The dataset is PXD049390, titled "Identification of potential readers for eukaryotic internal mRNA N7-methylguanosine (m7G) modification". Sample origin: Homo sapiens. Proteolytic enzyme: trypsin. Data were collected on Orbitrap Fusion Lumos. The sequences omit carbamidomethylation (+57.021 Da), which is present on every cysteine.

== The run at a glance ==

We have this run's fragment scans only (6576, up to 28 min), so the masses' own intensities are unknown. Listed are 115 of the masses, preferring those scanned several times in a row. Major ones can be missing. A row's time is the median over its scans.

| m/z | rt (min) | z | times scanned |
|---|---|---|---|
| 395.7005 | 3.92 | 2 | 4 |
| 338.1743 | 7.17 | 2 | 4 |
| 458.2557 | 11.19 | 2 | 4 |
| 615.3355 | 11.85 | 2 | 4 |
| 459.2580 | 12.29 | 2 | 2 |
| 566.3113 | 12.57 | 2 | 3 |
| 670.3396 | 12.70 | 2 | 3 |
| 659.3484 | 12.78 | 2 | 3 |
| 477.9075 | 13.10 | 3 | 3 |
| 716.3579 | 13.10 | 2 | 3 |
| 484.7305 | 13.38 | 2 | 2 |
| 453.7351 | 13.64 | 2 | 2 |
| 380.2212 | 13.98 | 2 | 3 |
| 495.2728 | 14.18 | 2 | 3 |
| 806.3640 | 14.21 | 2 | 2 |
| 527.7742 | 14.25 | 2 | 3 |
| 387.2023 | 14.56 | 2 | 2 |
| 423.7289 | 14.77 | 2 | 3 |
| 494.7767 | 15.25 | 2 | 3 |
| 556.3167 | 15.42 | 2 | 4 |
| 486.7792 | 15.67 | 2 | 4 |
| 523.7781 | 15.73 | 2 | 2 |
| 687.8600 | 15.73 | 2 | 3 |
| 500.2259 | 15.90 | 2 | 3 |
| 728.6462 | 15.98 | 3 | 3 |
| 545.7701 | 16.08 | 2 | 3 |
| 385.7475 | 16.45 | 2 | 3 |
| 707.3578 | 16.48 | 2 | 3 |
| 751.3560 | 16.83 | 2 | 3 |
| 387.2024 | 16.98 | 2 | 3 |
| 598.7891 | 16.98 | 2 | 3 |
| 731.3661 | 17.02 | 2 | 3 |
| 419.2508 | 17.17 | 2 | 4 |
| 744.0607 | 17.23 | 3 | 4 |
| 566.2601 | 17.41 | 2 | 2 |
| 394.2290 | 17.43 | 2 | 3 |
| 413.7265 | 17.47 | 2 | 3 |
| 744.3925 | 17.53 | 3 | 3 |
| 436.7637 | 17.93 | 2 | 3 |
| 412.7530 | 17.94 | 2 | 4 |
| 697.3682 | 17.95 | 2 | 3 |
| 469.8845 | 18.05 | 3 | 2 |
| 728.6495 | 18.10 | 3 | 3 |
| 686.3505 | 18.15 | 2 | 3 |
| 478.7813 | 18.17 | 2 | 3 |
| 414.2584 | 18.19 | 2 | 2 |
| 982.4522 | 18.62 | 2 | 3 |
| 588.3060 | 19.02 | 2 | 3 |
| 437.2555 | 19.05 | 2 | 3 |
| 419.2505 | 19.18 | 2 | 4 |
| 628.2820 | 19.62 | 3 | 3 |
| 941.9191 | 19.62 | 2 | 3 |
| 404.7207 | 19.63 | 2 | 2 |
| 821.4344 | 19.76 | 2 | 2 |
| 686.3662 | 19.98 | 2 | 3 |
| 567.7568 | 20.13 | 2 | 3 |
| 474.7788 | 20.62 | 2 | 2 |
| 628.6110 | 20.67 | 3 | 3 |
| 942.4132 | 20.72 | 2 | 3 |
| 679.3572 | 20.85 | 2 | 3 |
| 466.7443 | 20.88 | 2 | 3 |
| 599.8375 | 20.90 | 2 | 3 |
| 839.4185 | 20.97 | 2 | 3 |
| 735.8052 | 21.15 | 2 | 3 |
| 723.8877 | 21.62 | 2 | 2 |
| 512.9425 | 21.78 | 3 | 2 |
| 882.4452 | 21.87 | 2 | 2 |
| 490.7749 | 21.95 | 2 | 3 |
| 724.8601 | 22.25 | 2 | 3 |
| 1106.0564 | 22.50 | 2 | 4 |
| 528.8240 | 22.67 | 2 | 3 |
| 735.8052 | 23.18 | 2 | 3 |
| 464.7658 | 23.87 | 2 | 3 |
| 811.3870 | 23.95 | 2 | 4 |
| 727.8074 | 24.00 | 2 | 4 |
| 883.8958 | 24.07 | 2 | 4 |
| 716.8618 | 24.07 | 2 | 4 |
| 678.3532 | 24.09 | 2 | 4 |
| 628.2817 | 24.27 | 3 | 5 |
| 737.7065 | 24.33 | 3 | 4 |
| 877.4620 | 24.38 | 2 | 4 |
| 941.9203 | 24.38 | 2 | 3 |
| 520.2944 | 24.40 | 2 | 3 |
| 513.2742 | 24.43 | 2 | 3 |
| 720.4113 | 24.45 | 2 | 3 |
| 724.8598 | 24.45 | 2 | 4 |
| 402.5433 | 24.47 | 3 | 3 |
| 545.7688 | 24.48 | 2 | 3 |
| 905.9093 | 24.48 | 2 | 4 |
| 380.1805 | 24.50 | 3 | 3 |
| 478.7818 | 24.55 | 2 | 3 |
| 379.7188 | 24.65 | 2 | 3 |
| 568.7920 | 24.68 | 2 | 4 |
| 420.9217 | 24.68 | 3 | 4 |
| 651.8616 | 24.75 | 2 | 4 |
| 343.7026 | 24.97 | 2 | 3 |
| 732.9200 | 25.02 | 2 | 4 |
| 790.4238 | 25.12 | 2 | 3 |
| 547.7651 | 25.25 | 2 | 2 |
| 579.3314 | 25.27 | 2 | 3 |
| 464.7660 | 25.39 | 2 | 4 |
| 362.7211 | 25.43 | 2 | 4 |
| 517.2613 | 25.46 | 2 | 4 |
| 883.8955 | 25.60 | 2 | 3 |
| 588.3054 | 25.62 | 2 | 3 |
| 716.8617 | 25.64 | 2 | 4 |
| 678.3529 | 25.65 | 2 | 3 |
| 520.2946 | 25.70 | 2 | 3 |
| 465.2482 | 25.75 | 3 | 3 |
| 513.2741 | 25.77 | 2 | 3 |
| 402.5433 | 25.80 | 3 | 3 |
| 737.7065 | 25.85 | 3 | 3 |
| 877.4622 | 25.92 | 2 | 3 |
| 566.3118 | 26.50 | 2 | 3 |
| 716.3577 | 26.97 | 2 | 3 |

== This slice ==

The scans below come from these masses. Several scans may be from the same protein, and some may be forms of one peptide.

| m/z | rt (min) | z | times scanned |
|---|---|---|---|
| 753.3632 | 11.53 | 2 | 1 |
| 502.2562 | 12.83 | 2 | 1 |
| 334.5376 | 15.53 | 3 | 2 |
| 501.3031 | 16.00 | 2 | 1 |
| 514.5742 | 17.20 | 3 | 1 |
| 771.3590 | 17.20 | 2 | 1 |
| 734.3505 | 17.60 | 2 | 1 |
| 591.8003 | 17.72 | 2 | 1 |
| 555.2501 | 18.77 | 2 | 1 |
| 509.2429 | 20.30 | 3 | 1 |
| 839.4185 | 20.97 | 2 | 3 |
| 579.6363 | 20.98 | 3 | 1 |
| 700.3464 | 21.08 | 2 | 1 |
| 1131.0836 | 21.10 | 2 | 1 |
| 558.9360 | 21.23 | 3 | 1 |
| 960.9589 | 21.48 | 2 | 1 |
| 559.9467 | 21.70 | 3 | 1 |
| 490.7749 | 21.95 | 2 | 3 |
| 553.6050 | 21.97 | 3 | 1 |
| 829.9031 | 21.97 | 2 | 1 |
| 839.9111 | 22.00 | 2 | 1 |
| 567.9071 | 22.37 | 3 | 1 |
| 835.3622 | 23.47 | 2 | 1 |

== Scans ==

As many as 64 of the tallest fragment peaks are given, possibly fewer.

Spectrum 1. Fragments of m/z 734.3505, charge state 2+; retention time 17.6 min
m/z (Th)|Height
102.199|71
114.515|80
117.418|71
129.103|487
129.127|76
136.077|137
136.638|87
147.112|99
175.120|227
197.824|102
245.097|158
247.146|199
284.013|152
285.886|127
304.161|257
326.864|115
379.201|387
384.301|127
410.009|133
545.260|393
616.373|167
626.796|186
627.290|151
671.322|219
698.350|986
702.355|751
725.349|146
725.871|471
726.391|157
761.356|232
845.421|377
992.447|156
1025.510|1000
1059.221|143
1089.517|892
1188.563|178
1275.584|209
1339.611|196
Best candidate: KSYPM(+15.99)FPAPEER 0.99
Fragment matches: {"Imm-Y": 136.077, "y1": 175.120, "internal-PM(+15.99)": 245.097, "y2": 304.161, "b3": 379.201, "y9(2+)": 545.260, "y10(2+)": 626.796, "y6": 698.350, "parent-CH4SO(2+)": 702.355, "parent-H2O(2+)": 725.349, "y7": 845.421, "y8": 992.447, "y9-CH4SO": 1025.510, "y9": 1089.517, "b11-H2O": 1275.584, "y11": 1339.611}

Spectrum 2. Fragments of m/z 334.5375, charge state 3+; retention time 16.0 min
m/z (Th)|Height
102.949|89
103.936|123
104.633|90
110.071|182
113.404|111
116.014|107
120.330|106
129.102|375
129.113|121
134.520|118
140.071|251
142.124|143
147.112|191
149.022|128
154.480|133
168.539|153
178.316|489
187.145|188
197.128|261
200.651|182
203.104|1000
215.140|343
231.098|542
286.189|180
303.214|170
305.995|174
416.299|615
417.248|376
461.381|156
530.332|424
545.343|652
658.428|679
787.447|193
Best candidate: ITEIELRK 0.99
Fragment matches: {"y1-H2O": 129.102, "Imm-R": 129.113, "y1": 147.112, "a2": 187.145, "b2-H2O": 197.128, "b2": 215.140, "y2-NH3": 286.189, "y2": 303.214, "y3": 416.299, "y4": 545.343, "y5": 658.428}

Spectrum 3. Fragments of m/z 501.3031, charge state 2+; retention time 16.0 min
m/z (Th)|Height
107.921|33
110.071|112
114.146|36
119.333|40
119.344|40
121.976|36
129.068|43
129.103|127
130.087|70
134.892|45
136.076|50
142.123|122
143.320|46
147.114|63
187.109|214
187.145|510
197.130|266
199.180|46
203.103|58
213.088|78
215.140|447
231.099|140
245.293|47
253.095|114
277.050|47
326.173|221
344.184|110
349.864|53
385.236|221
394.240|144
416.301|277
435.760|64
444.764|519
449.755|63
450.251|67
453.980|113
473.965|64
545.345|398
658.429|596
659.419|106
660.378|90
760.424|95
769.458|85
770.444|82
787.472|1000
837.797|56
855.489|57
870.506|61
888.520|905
Same neutral mass as scan 2, in a different charge state and at about the same time. Shared peaks include scan 2's b2, y1, y3, y4 and y5.
Best candidate: ITEIELRK 0.99
Fragment matches: {"y1-H2O": 129.103, "y1-NH3": 130.087, "y1": 147.114, "a2": 187.145, "b2-H2O": 197.130, "internal-TE-CO": 203.103, "internal-TE-H2O": 213.088, "b2": 215.140, "internal-TE": 231.099, "b3-H2O": 326.173, "b3": 344.184, "y6-H2O(2+)": 385.236, "y6(2+)": 394.240, "y3": 416.301, "y7-H2O(2+)": 435.760, "y7(2+)": 444.764, "y4": 545.345, "y5": 658.429, "y6-H2O": 769.458, "y6-NH3": 770.444, "y6": 787.472, "y7-H2O": 870.506, "y7": 888.520}

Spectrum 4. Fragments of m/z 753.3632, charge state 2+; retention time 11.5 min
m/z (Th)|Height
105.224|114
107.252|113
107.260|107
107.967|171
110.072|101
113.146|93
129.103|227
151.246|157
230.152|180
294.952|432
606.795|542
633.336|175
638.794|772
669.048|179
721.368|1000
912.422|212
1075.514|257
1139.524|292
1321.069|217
Best candidate: TKHDLM(+15.99)MKGEGSR 0.50; TKHDLMM(+15.99)KGEGSR 0.40
Fragment matches, taking the likeliest candidate: {"Imm-H": 110.072, "b2": 230.152, "y11-CH4SO(2+)": 606.795, "y6": 633.336, "y11(2+)": 638.794, "parent-CH4SO(2+)": 721.368, "y10-CH4SO": 1075.514, "y10": 1139.524}

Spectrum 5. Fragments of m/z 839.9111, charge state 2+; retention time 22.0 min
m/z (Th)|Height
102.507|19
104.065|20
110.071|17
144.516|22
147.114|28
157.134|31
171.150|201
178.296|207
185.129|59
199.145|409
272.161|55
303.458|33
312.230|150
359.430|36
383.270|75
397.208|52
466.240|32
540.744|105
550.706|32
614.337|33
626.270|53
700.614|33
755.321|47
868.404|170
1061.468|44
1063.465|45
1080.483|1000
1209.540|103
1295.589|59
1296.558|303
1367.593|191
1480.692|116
Best candidate: VVLASQ(+0.98)PDLECGFSR 0.99
Fragment matches: {"internal-LA-CO": 157.134, "a2": 171.150, "internal-LA": 185.129, "b2": 199.145, "internal-LAS": 272.161, "b3": 312.230, "b4": 383.270, "y4": 466.240, "y9(2+)": 540.744, "y5": 626.270, "y6": 755.321, "y7": 868.404, "y9-NH3": 1063.465, "y9": 1080.483, "y10": 1209.540, "y11": 1296.558, "y12": 1367.593, "y13": 1480.692}

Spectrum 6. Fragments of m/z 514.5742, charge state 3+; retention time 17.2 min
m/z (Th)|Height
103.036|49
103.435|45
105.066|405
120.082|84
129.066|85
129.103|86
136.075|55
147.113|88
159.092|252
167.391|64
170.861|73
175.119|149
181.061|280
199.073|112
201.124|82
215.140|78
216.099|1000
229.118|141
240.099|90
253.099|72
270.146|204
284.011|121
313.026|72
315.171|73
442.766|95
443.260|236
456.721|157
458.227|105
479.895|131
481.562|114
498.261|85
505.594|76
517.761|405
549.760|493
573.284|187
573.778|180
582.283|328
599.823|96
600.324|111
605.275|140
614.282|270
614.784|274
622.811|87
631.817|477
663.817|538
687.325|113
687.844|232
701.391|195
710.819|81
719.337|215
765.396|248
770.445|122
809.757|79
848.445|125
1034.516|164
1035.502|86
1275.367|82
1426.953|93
Best candidate: SQVEWM(+15.99)SDKLM(+15.99)R 0.99
Fragment matches: {"Imm-W": 159.092, "y1": 175.119, "b2-NH3": 199.073, "b2": 216.099, "b3": 315.171, "y7(2+)": 456.721, "y8-CH4SO(2+)": 517.761, "y8(2+)": 549.760, "y9-CH4SO(2+)": 582.283, "y9-H2O(2+)": 605.275, "y9(2+)": 614.282, "y9(2+) M+1": 614.784, "y10-CH4SO(2+)": 631.817, "y10(2+)": 663.817, "y11-NH3(2+)": 719.337, "y6": 765.396, "y8-CH4SO": 1034.516}

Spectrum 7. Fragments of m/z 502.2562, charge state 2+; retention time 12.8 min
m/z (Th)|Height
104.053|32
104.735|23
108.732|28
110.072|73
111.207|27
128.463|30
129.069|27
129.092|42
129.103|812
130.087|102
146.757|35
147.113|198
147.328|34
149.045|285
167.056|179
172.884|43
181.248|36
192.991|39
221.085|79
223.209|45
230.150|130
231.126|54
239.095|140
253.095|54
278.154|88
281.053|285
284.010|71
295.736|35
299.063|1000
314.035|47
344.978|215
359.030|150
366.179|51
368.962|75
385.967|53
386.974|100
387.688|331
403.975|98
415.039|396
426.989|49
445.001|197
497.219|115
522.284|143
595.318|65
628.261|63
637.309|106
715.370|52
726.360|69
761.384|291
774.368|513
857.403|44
Best candidate: TKHDLMMK 0.99
Fragment matches: {"Imm-M": 104.053, "Imm-H": 110.072, "y1-H2O": 129.103, "y1-NH3": 130.087, "y1": 147.113, "b2": 230.150, "y2": 278.154, "internal-HDL": 366.179, "y6(2+)": 387.688, "internal-HDLM": 497.219, "y4": 522.284, "b5": 595.318, "y5": 637.309, "b6": 726.360, "y6": 774.368, "b7": 857.403}

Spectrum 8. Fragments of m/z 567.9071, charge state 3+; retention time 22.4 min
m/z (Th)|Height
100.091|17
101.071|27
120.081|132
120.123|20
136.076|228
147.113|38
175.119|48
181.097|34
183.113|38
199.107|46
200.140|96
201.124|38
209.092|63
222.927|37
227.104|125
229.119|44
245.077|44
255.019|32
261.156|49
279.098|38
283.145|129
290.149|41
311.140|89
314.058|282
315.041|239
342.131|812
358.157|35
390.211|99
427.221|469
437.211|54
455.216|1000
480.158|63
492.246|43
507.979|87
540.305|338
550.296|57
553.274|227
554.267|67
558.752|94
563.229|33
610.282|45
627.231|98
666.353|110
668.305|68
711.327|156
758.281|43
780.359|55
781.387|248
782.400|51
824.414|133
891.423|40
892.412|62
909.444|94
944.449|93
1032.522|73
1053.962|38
Best candidate: M(+15.99)GQM(+15.99)FMYDLYQSR 0.95
Fragment matches: {"Imm-Q": 101.071, "Imm-F": 120.081, "Imm-Y": 136.076, "y1": 175.119, "y3": 390.211, "b4": 480.158, "internal-LYQS": 492.246, "y4": 553.274, "b5-CH4SO": 563.229, "b5": 627.231, "y5": 666.353, "b6": 758.281, "y6": 781.387, "y7": 944.449}

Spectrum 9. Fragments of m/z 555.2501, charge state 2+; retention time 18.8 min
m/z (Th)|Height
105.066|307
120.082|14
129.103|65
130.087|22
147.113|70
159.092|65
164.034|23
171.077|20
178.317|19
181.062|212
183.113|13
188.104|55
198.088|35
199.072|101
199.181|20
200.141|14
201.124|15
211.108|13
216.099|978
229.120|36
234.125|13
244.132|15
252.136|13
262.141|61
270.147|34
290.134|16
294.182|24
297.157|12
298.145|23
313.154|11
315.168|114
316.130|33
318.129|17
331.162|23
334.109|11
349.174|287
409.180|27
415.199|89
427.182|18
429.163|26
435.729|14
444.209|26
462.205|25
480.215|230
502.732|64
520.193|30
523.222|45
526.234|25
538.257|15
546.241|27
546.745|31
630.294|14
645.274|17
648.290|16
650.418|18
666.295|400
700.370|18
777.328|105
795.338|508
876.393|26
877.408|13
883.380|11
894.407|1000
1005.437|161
Best candidate: SQVEWMSDK 0.99
Fragment matches: {"y1-H2O": 129.103, "y1-NH3": 130.087, "y1": 147.113, "Imm-W": 159.092, "a2": 188.104, "b2-H2O": 198.088, "b2-NH3": 199.072, "internal-VE-CO": 201.124, "internal-VE-H2O": 211.108, "b2": 216.099, "internal-VE": 229.120, "y2-H2O": 244.132, "y2": 262.141, "internal-WM-CO": 290.134, "b3-H2O": 297.157, "b3-NH3": 298.145, "b3": 315.168, "internal-EW": 316.130, "internal-WM": 318.129, "y3-H2O": 331.162, "internal-MSD": 334.109, "y3": 349.174, "internal-VEW": 415.199, "b4-NH3": 427.182, "b4": 444.209, "y4-H2O": 462.205, "y4": 480.215, "y8-H2O(2+)": 502.732, "internal-VEWM": 546.241, "parent-NH3(2+)": 546.745, "b5": 630.294, "y5-H2O": 648.290, "y5": 666.295, "y6-H2O": 777.328, "y6": 795.338, "y7-H2O": 876.393, "y7": 894.407, "y8-NH3": 1005.437}

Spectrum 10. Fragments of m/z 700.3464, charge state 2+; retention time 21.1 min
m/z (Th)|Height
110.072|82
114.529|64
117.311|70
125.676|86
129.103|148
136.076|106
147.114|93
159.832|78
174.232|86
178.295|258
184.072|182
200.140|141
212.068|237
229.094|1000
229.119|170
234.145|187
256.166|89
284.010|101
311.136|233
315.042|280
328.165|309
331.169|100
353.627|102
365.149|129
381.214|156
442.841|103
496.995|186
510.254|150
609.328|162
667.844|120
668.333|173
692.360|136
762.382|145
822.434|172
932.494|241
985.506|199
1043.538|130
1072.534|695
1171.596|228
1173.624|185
Best candidate: NNVSYNVVEFSK 0.99
Fragment matches: {"y1-H2O": 129.103, "Imm-Y": 136.076, "y1": 147.114, "b2-NH3": 212.068, "b2": 229.094, "internal-VE": 229.119, "y2": 234.145, "b3-NH3": 311.136, "b3": 328.165, "internal-SYN": 365.149, "y3": 381.214, "y4": 510.254, "y5": 609.328, "y7": 822.434, "y8": 985.506, "y9": 1072.534, "y10": 1171.596}

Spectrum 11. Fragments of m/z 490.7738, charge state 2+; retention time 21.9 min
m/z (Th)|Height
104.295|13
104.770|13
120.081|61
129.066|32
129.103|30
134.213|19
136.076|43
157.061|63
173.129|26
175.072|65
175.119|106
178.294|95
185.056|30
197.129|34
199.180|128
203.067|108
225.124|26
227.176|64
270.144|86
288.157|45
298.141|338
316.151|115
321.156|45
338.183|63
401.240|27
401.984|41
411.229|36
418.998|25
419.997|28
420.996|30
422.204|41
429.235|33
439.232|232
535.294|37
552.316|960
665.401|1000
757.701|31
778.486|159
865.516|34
Best candidate: N(+0.98)SIILTYR 0.99
Fragment matches: {"Imm-Y": 136.076, "a2": 175.072, "y1": 175.119, "b2-H2O": 185.056, "internal-II-CO": 199.180, "b2": 203.067, "internal-II": 227.176, "a3": 288.157, "b3-H2O": 298.141, "b3": 316.151, "y2-NH3": 321.156, "y2": 338.183, "a4": 401.240, "b4-H2O": 411.229, "y3-NH3": 422.204, "b4": 429.235, "y3": 439.232, "y4-NH3": 535.294, "y4": 552.316, "y5": 665.401, "y6": 778.486, "y7": 865.516}

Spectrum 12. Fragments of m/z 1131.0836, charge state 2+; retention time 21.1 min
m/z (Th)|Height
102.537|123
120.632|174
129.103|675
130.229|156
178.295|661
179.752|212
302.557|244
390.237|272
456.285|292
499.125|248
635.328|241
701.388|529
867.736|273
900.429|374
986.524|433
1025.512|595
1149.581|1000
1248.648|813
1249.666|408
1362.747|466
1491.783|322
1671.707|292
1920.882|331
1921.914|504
Best candidate: IVKDGEEEIVYAVDFNHKR 0.90
Fragment matches: {"b4": 456.285, "y5": 701.388, "b8": 900.429, "y8": 986.524, "y9": 1149.581, "y10": 1248.648, "y16": 1920.882}

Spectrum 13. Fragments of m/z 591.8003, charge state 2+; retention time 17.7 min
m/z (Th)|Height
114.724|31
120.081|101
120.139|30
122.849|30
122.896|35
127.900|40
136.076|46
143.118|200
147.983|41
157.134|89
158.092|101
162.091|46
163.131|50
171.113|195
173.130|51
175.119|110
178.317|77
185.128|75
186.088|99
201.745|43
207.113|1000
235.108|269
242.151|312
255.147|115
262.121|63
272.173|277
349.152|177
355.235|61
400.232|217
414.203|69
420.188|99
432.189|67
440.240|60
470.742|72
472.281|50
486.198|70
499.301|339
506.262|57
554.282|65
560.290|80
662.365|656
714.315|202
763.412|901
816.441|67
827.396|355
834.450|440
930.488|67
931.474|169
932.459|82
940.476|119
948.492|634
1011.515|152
Best candidate: SFNATYVQPR 0.99
Fragment matches: {"Imm-F": 120.081, "Imm-Y": 136.076, "y1-NH3": 158.092, "y1": 175.119, "internal-NA": 186.088, "a2": 207.113, "b2": 235.108, "y2-NH3": 255.147, "internal-FN": 262.121, "y2": 272.173, "b3": 349.152, "y3": 400.232, "b4": 420.188, "y4": 499.301, "y5": 662.365, "y6": 763.412, "y7-H2O": 816.441, "y7": 834.450, "y8-H2O": 930.488, "y8-NH3": 931.474, "y8": 948.492}

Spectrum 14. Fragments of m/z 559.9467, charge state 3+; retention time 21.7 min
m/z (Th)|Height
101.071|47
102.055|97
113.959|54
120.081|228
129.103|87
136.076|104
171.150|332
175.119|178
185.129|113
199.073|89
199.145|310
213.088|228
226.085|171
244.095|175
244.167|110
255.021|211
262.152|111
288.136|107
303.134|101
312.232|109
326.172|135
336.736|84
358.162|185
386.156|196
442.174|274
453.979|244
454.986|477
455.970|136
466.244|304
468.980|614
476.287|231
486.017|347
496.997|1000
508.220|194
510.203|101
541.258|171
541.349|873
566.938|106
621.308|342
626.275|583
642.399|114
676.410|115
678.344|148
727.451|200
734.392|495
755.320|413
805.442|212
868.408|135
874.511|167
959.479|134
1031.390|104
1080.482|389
Against scan 5, the neutral mass is about 0.99 Da lighter. The peaks in common include that scan's b2, b3, y4, y5, y6, y7 and y9.
Best candidate: VVLASQPDLECGFSR 0.99
Fragment matches: {"Imm-Q": 101.071, "Imm-E": 102.055, "Imm-F": 120.081, "a2": 171.150, "y1": 175.119, "b2": 199.145, "y2": 262.152, "b3": 312.232, "internal-PDL": 326.172, "internal-DLE": 358.162, "y4": 466.244, "y5": 626.275, "y6": 755.320, "y7": 868.408, "y9": 1080.482}

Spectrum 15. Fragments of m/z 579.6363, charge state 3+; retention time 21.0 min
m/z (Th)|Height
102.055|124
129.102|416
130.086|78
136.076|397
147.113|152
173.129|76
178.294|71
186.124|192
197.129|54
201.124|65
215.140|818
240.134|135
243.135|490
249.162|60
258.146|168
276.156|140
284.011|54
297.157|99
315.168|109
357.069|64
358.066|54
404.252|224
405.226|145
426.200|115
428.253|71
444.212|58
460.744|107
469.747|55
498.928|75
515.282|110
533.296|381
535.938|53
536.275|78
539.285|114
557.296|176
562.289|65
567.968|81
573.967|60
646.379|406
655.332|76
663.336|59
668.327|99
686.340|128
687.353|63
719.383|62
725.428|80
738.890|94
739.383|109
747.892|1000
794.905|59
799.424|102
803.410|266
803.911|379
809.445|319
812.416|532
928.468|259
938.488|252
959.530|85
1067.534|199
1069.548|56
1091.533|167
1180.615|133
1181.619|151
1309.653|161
Best candidate: LEGKELEEYLEKEK 0.99
Fragment matches: {"Imm-E": 102.055, "y1-H2O": 129.102, "y1-NH3": 130.086, "Imm-Y": 136.076, "y1": 147.113, "internal-GK": 186.124, "a2": 215.140, "b2": 243.135, "y2-H2O": 258.146, "y2": 276.156, "internal-EGK-H2O": 297.157, "internal-EGK": 315.168, "y3": 404.252, "y6(2+)": 405.226, "b4": 428.253, "internal-EGKE": 444.212, "y7-H2O(2+)": 460.744, "y7(2+)": 469.747, "y12(3+)": 498.928, "y4-H2O": 515.282, "y4": 533.296, "b5-H2O": 539.285, "b5": 557.296, "parent-NH3(3+)": 573.967, "y5": 646.379, "y10(2+)": 655.332, "y11(2+)": 719.383, "y12-H2O(2+)": 738.890, "y12-NH3(2+)": 739.383, "y12(2+)": 747.892, "b7": 799.424, "y13-H2O(2+)": 803.410, "y13-H2O(2+) M+1": 803.911, "y6": 809.445, "y13(2+)": 812.416, "b8": 928.468, "y7": 938.488, "y8": 1067.534, "b9": 1091.533, "y9": 1180.615, "y9 M+1": 1181.619, "y10": 1309.653}

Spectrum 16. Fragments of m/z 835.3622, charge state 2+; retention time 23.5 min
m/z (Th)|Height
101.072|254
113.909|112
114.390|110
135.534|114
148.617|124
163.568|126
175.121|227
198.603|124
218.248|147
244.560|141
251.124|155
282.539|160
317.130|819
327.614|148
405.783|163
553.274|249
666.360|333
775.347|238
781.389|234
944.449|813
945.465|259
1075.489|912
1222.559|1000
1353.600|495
Compared with scan 8, the neutral mass is about 31.99 Da lighter. Recurring here: scan 8's y1, y4, y5, y6 and y7.
Best candidate: MGQMFMYDLYQSR 0.99
Fragment matches: {"Imm-Q": 101.072, "y1": 175.121, "b3": 317.130, "y4": 553.274, "y5": 666.360, "y6": 781.389, "y7": 944.449, "y8": 1075.489, "y9": 1222.559, "y10": 1353.600}

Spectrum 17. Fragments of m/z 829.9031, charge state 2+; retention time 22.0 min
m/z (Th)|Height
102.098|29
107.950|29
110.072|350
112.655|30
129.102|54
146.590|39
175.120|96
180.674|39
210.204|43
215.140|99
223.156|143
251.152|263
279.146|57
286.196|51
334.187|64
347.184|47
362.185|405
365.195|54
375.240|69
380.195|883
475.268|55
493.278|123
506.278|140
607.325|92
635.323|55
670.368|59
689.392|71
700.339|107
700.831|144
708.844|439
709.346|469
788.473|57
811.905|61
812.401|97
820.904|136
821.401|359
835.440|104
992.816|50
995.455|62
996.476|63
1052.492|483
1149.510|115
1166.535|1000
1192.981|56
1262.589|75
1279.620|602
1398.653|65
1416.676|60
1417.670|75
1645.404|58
Best candidate: EIHLNGCSLEMLSR 0.99
Fragment matches: {"Imm-H": 110.072, "y1": 175.120, "a2": 215.140, "internal-IH-CO": 223.156, "internal-IH": 251.152, "b3-H2O": 362.185, "internal-HLN": 365.195, "y3": 375.240, "b3": 380.195, "b4-H2O": 475.268, "b4": 493.278, "y4": 506.278, "b5": 607.325, "y5": 635.323, "y12(2+)": 708.844, "y12(2+) M+1": 709.346, "parent-H2O(2+)": 820.904, "parent-NH3(2+)": 821.401, "y7": 835.440, "y9": 1052.492, "y10-NH3": 1149.510, "y10": 1166.535, "y11-NH3": 1262.589, "y11": 1279.620, "y12": 1416.676, "y12 M+1": 1417.670}

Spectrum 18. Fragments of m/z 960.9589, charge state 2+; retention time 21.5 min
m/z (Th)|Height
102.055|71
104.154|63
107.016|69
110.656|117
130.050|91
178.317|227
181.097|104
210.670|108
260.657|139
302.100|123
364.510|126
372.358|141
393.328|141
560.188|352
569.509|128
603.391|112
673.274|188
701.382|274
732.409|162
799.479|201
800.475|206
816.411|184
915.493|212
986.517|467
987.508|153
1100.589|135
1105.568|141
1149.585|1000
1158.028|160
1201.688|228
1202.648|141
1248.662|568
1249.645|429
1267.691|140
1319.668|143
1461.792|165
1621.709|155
Compared with scan 12, this peptide measures about 340.25 Da lighter. Shared peaks include scan 12's y5, y8, y9 and y10. Moved by the same mass: that scan's b8 to 560.188 (b5 here).
Best candidate: DGEEEIVYAVDFNHKR 0.99
Fragment matches: {"Imm-E": 102.055, "b3": 302.100, "b5": 560.188, "b6": 673.274, "y5": 701.382, "y6": 816.411, "y7": 915.493, "y8": 986.517, "y9": 1149.585, "y10": 1248.662}

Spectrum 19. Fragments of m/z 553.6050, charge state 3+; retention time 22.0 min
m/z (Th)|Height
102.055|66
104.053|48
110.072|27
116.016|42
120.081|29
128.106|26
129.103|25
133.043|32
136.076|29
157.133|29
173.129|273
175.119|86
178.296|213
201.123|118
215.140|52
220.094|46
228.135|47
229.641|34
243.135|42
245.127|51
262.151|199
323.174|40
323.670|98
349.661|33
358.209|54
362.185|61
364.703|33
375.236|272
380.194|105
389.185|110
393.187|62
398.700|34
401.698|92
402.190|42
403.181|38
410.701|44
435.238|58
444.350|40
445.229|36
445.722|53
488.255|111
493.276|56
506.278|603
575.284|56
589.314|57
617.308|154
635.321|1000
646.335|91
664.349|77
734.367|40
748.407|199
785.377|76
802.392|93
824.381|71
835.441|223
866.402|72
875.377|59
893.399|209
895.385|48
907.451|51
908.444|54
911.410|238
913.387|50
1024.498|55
The same neutral mass as scan 17, at another charge and at about the same time. Recurring here: that scan's b3, b4, y1, y3, y4, y5 and y7.
Best candidate: EIHLNGCSLEMLSR 0.99
Fragment matches: {"a1": 102.055, "Imm-M": 104.053, "Imm-H": 110.072, "Imm-C(cam)": 133.043, "internal-SL-CO": 173.129, "y1": 175.119, "internal-SL": 201.123, "a2": 215.140, "internal-LN": 228.135, "b2": 243.135, "y2-NH3": 245.127, "y2": 262.151, "b6-H2O(2+)": 323.670, "y3-NH3": 358.209, "b3-H2O": 362.185, "y3": 375.236, "b3": 380.194, "b4": 493.276, "y4": 506.278, "b5-H2O": 589.314, "y5-H2O": 617.308, "y5": 635.321, "b6-H2O": 646.335, "b6": 664.349, "y6": 748.407, "b7": 824.381, "y7": 835.441, "b8-H2O": 893.399, "b8": 911.410, "b9": 1024.498}

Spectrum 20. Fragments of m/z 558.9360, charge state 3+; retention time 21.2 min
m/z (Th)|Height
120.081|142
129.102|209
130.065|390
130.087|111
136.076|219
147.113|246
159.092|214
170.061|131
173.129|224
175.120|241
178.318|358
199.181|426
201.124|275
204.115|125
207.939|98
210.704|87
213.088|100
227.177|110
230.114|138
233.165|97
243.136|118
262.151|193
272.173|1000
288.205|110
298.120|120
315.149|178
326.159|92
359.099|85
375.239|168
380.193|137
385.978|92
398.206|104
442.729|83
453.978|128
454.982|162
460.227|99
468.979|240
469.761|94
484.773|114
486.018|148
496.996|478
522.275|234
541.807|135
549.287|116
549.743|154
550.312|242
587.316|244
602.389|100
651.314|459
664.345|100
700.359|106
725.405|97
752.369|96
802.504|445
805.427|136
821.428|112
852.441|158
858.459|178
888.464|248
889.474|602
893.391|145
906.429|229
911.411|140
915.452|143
Against scan 19, this peptide measures about 15.99 Da heavier. Shared peaks include that scan's b2, b3, b6, b8, y1, y2 and y3. Shifted by that mass: scan 19's y4 to 522.275, y5 to 651.314.
Best candidate: EIHLNGCSLEM(+15.99)LSR 0.99
Fragment matches: {"y1": 175.120, "b2": 243.136, "y2": 262.151, "y5(2+)": 326.159, "y3": 375.239, "b3": 380.193, "y4": 522.275, "y5-CH4SO": 587.316, "y5": 651.314, "b6": 664.345, "b8-H2O": 893.391, "b8": 911.411}

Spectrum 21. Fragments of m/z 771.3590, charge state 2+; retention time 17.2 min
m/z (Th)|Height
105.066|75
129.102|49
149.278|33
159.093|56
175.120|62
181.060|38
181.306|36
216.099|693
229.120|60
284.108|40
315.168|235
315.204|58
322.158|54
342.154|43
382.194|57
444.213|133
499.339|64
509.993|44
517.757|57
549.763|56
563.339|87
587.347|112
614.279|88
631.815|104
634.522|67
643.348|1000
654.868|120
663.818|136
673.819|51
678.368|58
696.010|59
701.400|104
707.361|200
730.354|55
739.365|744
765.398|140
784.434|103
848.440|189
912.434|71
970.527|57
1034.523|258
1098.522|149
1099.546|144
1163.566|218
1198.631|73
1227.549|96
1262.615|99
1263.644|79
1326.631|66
The same neutral mass as scan 6, at another charge and at about the same time. Recurring here: scan 6's b2, b3, y1, y6, y8(2+), y9(2+) and y10(2+).
Best candidate: SQVEWM(+15.99)SDKLM(+15.99)R 0.99
Fragment matches: {"Imm-W": 159.093, "y1": 175.120, "b2": 216.099, "b3": 315.168, "y2": 322.158, "b4": 444.213, "y4-CH4SO": 499.339, "y8(2+)": 549.763, "y4": 563.339, "y9(2+)": 614.279, "y10-CH4SO(2+)": 631.815, "y10(2+)": 663.818, "y5": 678.368, "y6-CH4SO": 701.400, "parent-CH4SO(2+)": 739.365, "y6": 765.398, "y7-CH4SO": 848.440, "y7": 912.434, "y8-CH4SO": 1034.523, "y8": 1098.522, "y9-CH4SO": 1163.566, "y9": 1227.549, "y10": 1326.631}

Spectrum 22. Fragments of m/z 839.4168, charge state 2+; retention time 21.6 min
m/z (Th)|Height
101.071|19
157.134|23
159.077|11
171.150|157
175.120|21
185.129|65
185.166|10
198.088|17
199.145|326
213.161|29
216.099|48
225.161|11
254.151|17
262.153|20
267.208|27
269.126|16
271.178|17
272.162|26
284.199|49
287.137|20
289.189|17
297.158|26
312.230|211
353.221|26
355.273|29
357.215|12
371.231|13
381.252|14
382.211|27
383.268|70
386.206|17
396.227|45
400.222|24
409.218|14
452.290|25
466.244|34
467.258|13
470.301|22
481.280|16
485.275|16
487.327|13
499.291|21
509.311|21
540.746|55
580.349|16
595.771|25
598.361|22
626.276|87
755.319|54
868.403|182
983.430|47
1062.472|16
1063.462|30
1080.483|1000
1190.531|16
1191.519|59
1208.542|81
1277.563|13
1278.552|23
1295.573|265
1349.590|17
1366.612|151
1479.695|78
Same neutral mass as scan 14, in a different charge state and at about the same time. Recurring here: scan 14's b3, y1, y2, y4, y5, y6, y7 and y9.
Best candidate: VVLASQPDLECGFSR 0.99
Fragment matches: {"Imm-Q": 101.071, "internal-LA-CO": 157.134, "internal-AS": 159.077, "a2": 171.150, "y1": 175.120, "internal-LA": 185.129, "internal-VL-CO": 185.166, "internal-SQ-H2O": 198.088, "b2": 199.145, "internal-VL": 213.161, "internal-SQ": 216.099, "internal-LAS-H2O": 254.151, "y2": 262.153, "internal-ASQ-H2O": 269.126, "internal-LAS": 272.162, "internal-VLA": 284.199, "internal-ASQ": 287.137, "b3": 312.230, "a4": 355.273, "internal-VLAS": 371.231, "b4": 383.268, "internal-LASQ": 400.222, "y3": 409.218, "b5-H2O": 452.290, "y4": 466.244, "b5": 470.301, "y9(2+)": 540.746, "b6-H2O": 580.349, "y10-H2O(2+)": 595.771, "b6": 598.361, "y5": 626.276, "y6": 755.319, "y7": 868.403, "y8": 983.430, "y9-H2O": 1062.472, "y9-NH3": 1063.462, "y9": 1080.483, "y10-H2O": 1190.531, "y10-NH3": 1191.519, "y10": 1208.542, "y11-H2O": 1277.563, "y11-NH3": 1278.552, "y11": 1295.573, "y12-NH3": 1349.590, "y12": 1366.612, "y13": 1479.695}

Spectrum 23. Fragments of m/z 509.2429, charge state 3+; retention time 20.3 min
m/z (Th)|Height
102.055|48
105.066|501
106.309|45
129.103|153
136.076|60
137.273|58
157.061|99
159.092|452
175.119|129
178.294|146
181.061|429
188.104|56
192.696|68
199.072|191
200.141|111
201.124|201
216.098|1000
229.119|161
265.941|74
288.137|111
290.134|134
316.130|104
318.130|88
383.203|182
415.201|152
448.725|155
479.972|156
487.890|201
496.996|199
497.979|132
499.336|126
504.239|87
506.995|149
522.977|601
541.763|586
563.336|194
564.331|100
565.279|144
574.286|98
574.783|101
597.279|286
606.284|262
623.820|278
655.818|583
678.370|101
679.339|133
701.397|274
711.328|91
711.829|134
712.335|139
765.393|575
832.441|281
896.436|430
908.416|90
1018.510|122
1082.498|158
Against scan 6, this peptide measures about 15.99 Da lighter. Shared peaks include scan 6's b2, y1 and y6. Moved by the same mass, divided by the ion's charge: scan 6's y7(2+) to 448.725, y8(2+) to 541.763, y9(2+) to 606.284, y10(2+) to 655.818.
Best candidate: SQVEWMSDKLM(+15.99)R 0.99
Fragment matches: {"Imm-E": 102.055, "Imm-W": 159.092, "y1": 175.119, "a2": 188.104, "b2-NH3": 199.072, "internal-VE-CO": 201.124, "b2": 216.098, "internal-VE": 229.119, "internal-EW-CO": 288.137, "internal-WM-CO": 290.134, "internal-EW": 316.130, "internal-WM": 318.130, "y6(2+)": 383.203, "internal-VEW": 415.201, "y7(2+)": 448.725, "y4-CH4SO": 499.336, "y8(2+)": 541.763, "y4": 563.336, "y9-CH4SO(2+)": 574.286, "y9-CH4SO(2+) M+1": 574.783, "y9-H2O(2+)": 597.279, "y9(2+)": 606.284, "y10-CH4SO(2+)": 623.820, "y10(2+)": 655.818, "y5": 678.370, "y6-CH4SO": 701.397, "y11-NH3(2+)": 711.328, "y11-NH3(2+) M+1": 711.829, "y11-NH3(2+) M+2": 712.335, "y6": 765.393, "y7-CH4SO": 832.441, "y7": 896.436}

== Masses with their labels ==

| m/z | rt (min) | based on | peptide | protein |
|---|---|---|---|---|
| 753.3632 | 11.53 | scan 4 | TKHDLM(+15.99)MKGEGSR (site uncertain) | CPSF2 |
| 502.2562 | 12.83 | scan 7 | TKHDLMMK | CPSF2 |
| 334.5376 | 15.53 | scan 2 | ITEIELRK | CPSF2 |
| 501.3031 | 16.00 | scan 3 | ITEIELRK | CPSF2 |
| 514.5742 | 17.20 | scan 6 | SQVEWM(+15.99)SDKLM(+15.99)R | CPSF2 |
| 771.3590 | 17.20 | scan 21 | SQVEWM(+15.99)SDKLM(+15.99)R | CPSF2 |
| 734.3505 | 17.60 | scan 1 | KSYPM(+15.99)FPAPEER | CPSF2 |
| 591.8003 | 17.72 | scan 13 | SFNATYVQPR | CPSF2 |
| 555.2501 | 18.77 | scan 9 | SQVEWMSDK | CPSF2 |
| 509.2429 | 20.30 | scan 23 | SQVEWMSDKLM(+15.99)R | CPSF2 |
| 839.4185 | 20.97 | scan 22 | VVLASQPDLECGFSR | CPSF2 |
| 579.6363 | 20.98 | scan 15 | LEGKELEEYLEKEK | CPSF2 |
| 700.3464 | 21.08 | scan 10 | NNVSYNVVEFSK | CPSF2 |
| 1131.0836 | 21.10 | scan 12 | IVKDGEEEIVYAVDFNHKR | CPSF2 |
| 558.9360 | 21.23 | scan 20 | EIHLNGCSLEM(+15.99)LSR | CPSF2 |
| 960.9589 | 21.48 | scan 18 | DGEEEIVYAVDFNHKR | CPSF2 |
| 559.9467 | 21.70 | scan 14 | VVLASQPDLECGFSR | CPSF2 |
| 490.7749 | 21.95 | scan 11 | N(+0.98)SIILTYR | CPSF2 |
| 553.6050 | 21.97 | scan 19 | EIHLNGCSLEMLSR | CPSF2 |
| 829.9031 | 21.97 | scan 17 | EIHLNGCSLEMLSR | CPSF2 |
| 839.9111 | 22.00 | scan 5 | VVLASQ(+0.98)PDLECGFSR | CPSF2 |
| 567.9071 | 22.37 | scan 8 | M(+15.99)GQM(+15.99)FMYDLYQSR | CPSF2 |
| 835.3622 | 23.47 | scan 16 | MGQMFMYDLYQSR | CPSF2 |

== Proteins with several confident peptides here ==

- Scans 1, 2, 3, 4, 5, 6, 7, 8, 9, 10, 11, 12, 13, 14, 15, 16, 17, 18, 19, 20, 21, 22 and 23: 15 peptides of Cleavage and polyadenylation specificity factor subunit 2 (CPSF2, Q9P2I0). These scans cover residues 93-105, 162-194, 202-211, 270-293, 325-339, 351-358, 376-383, 387-400, 437-449 and 459-470 of its 782 residues.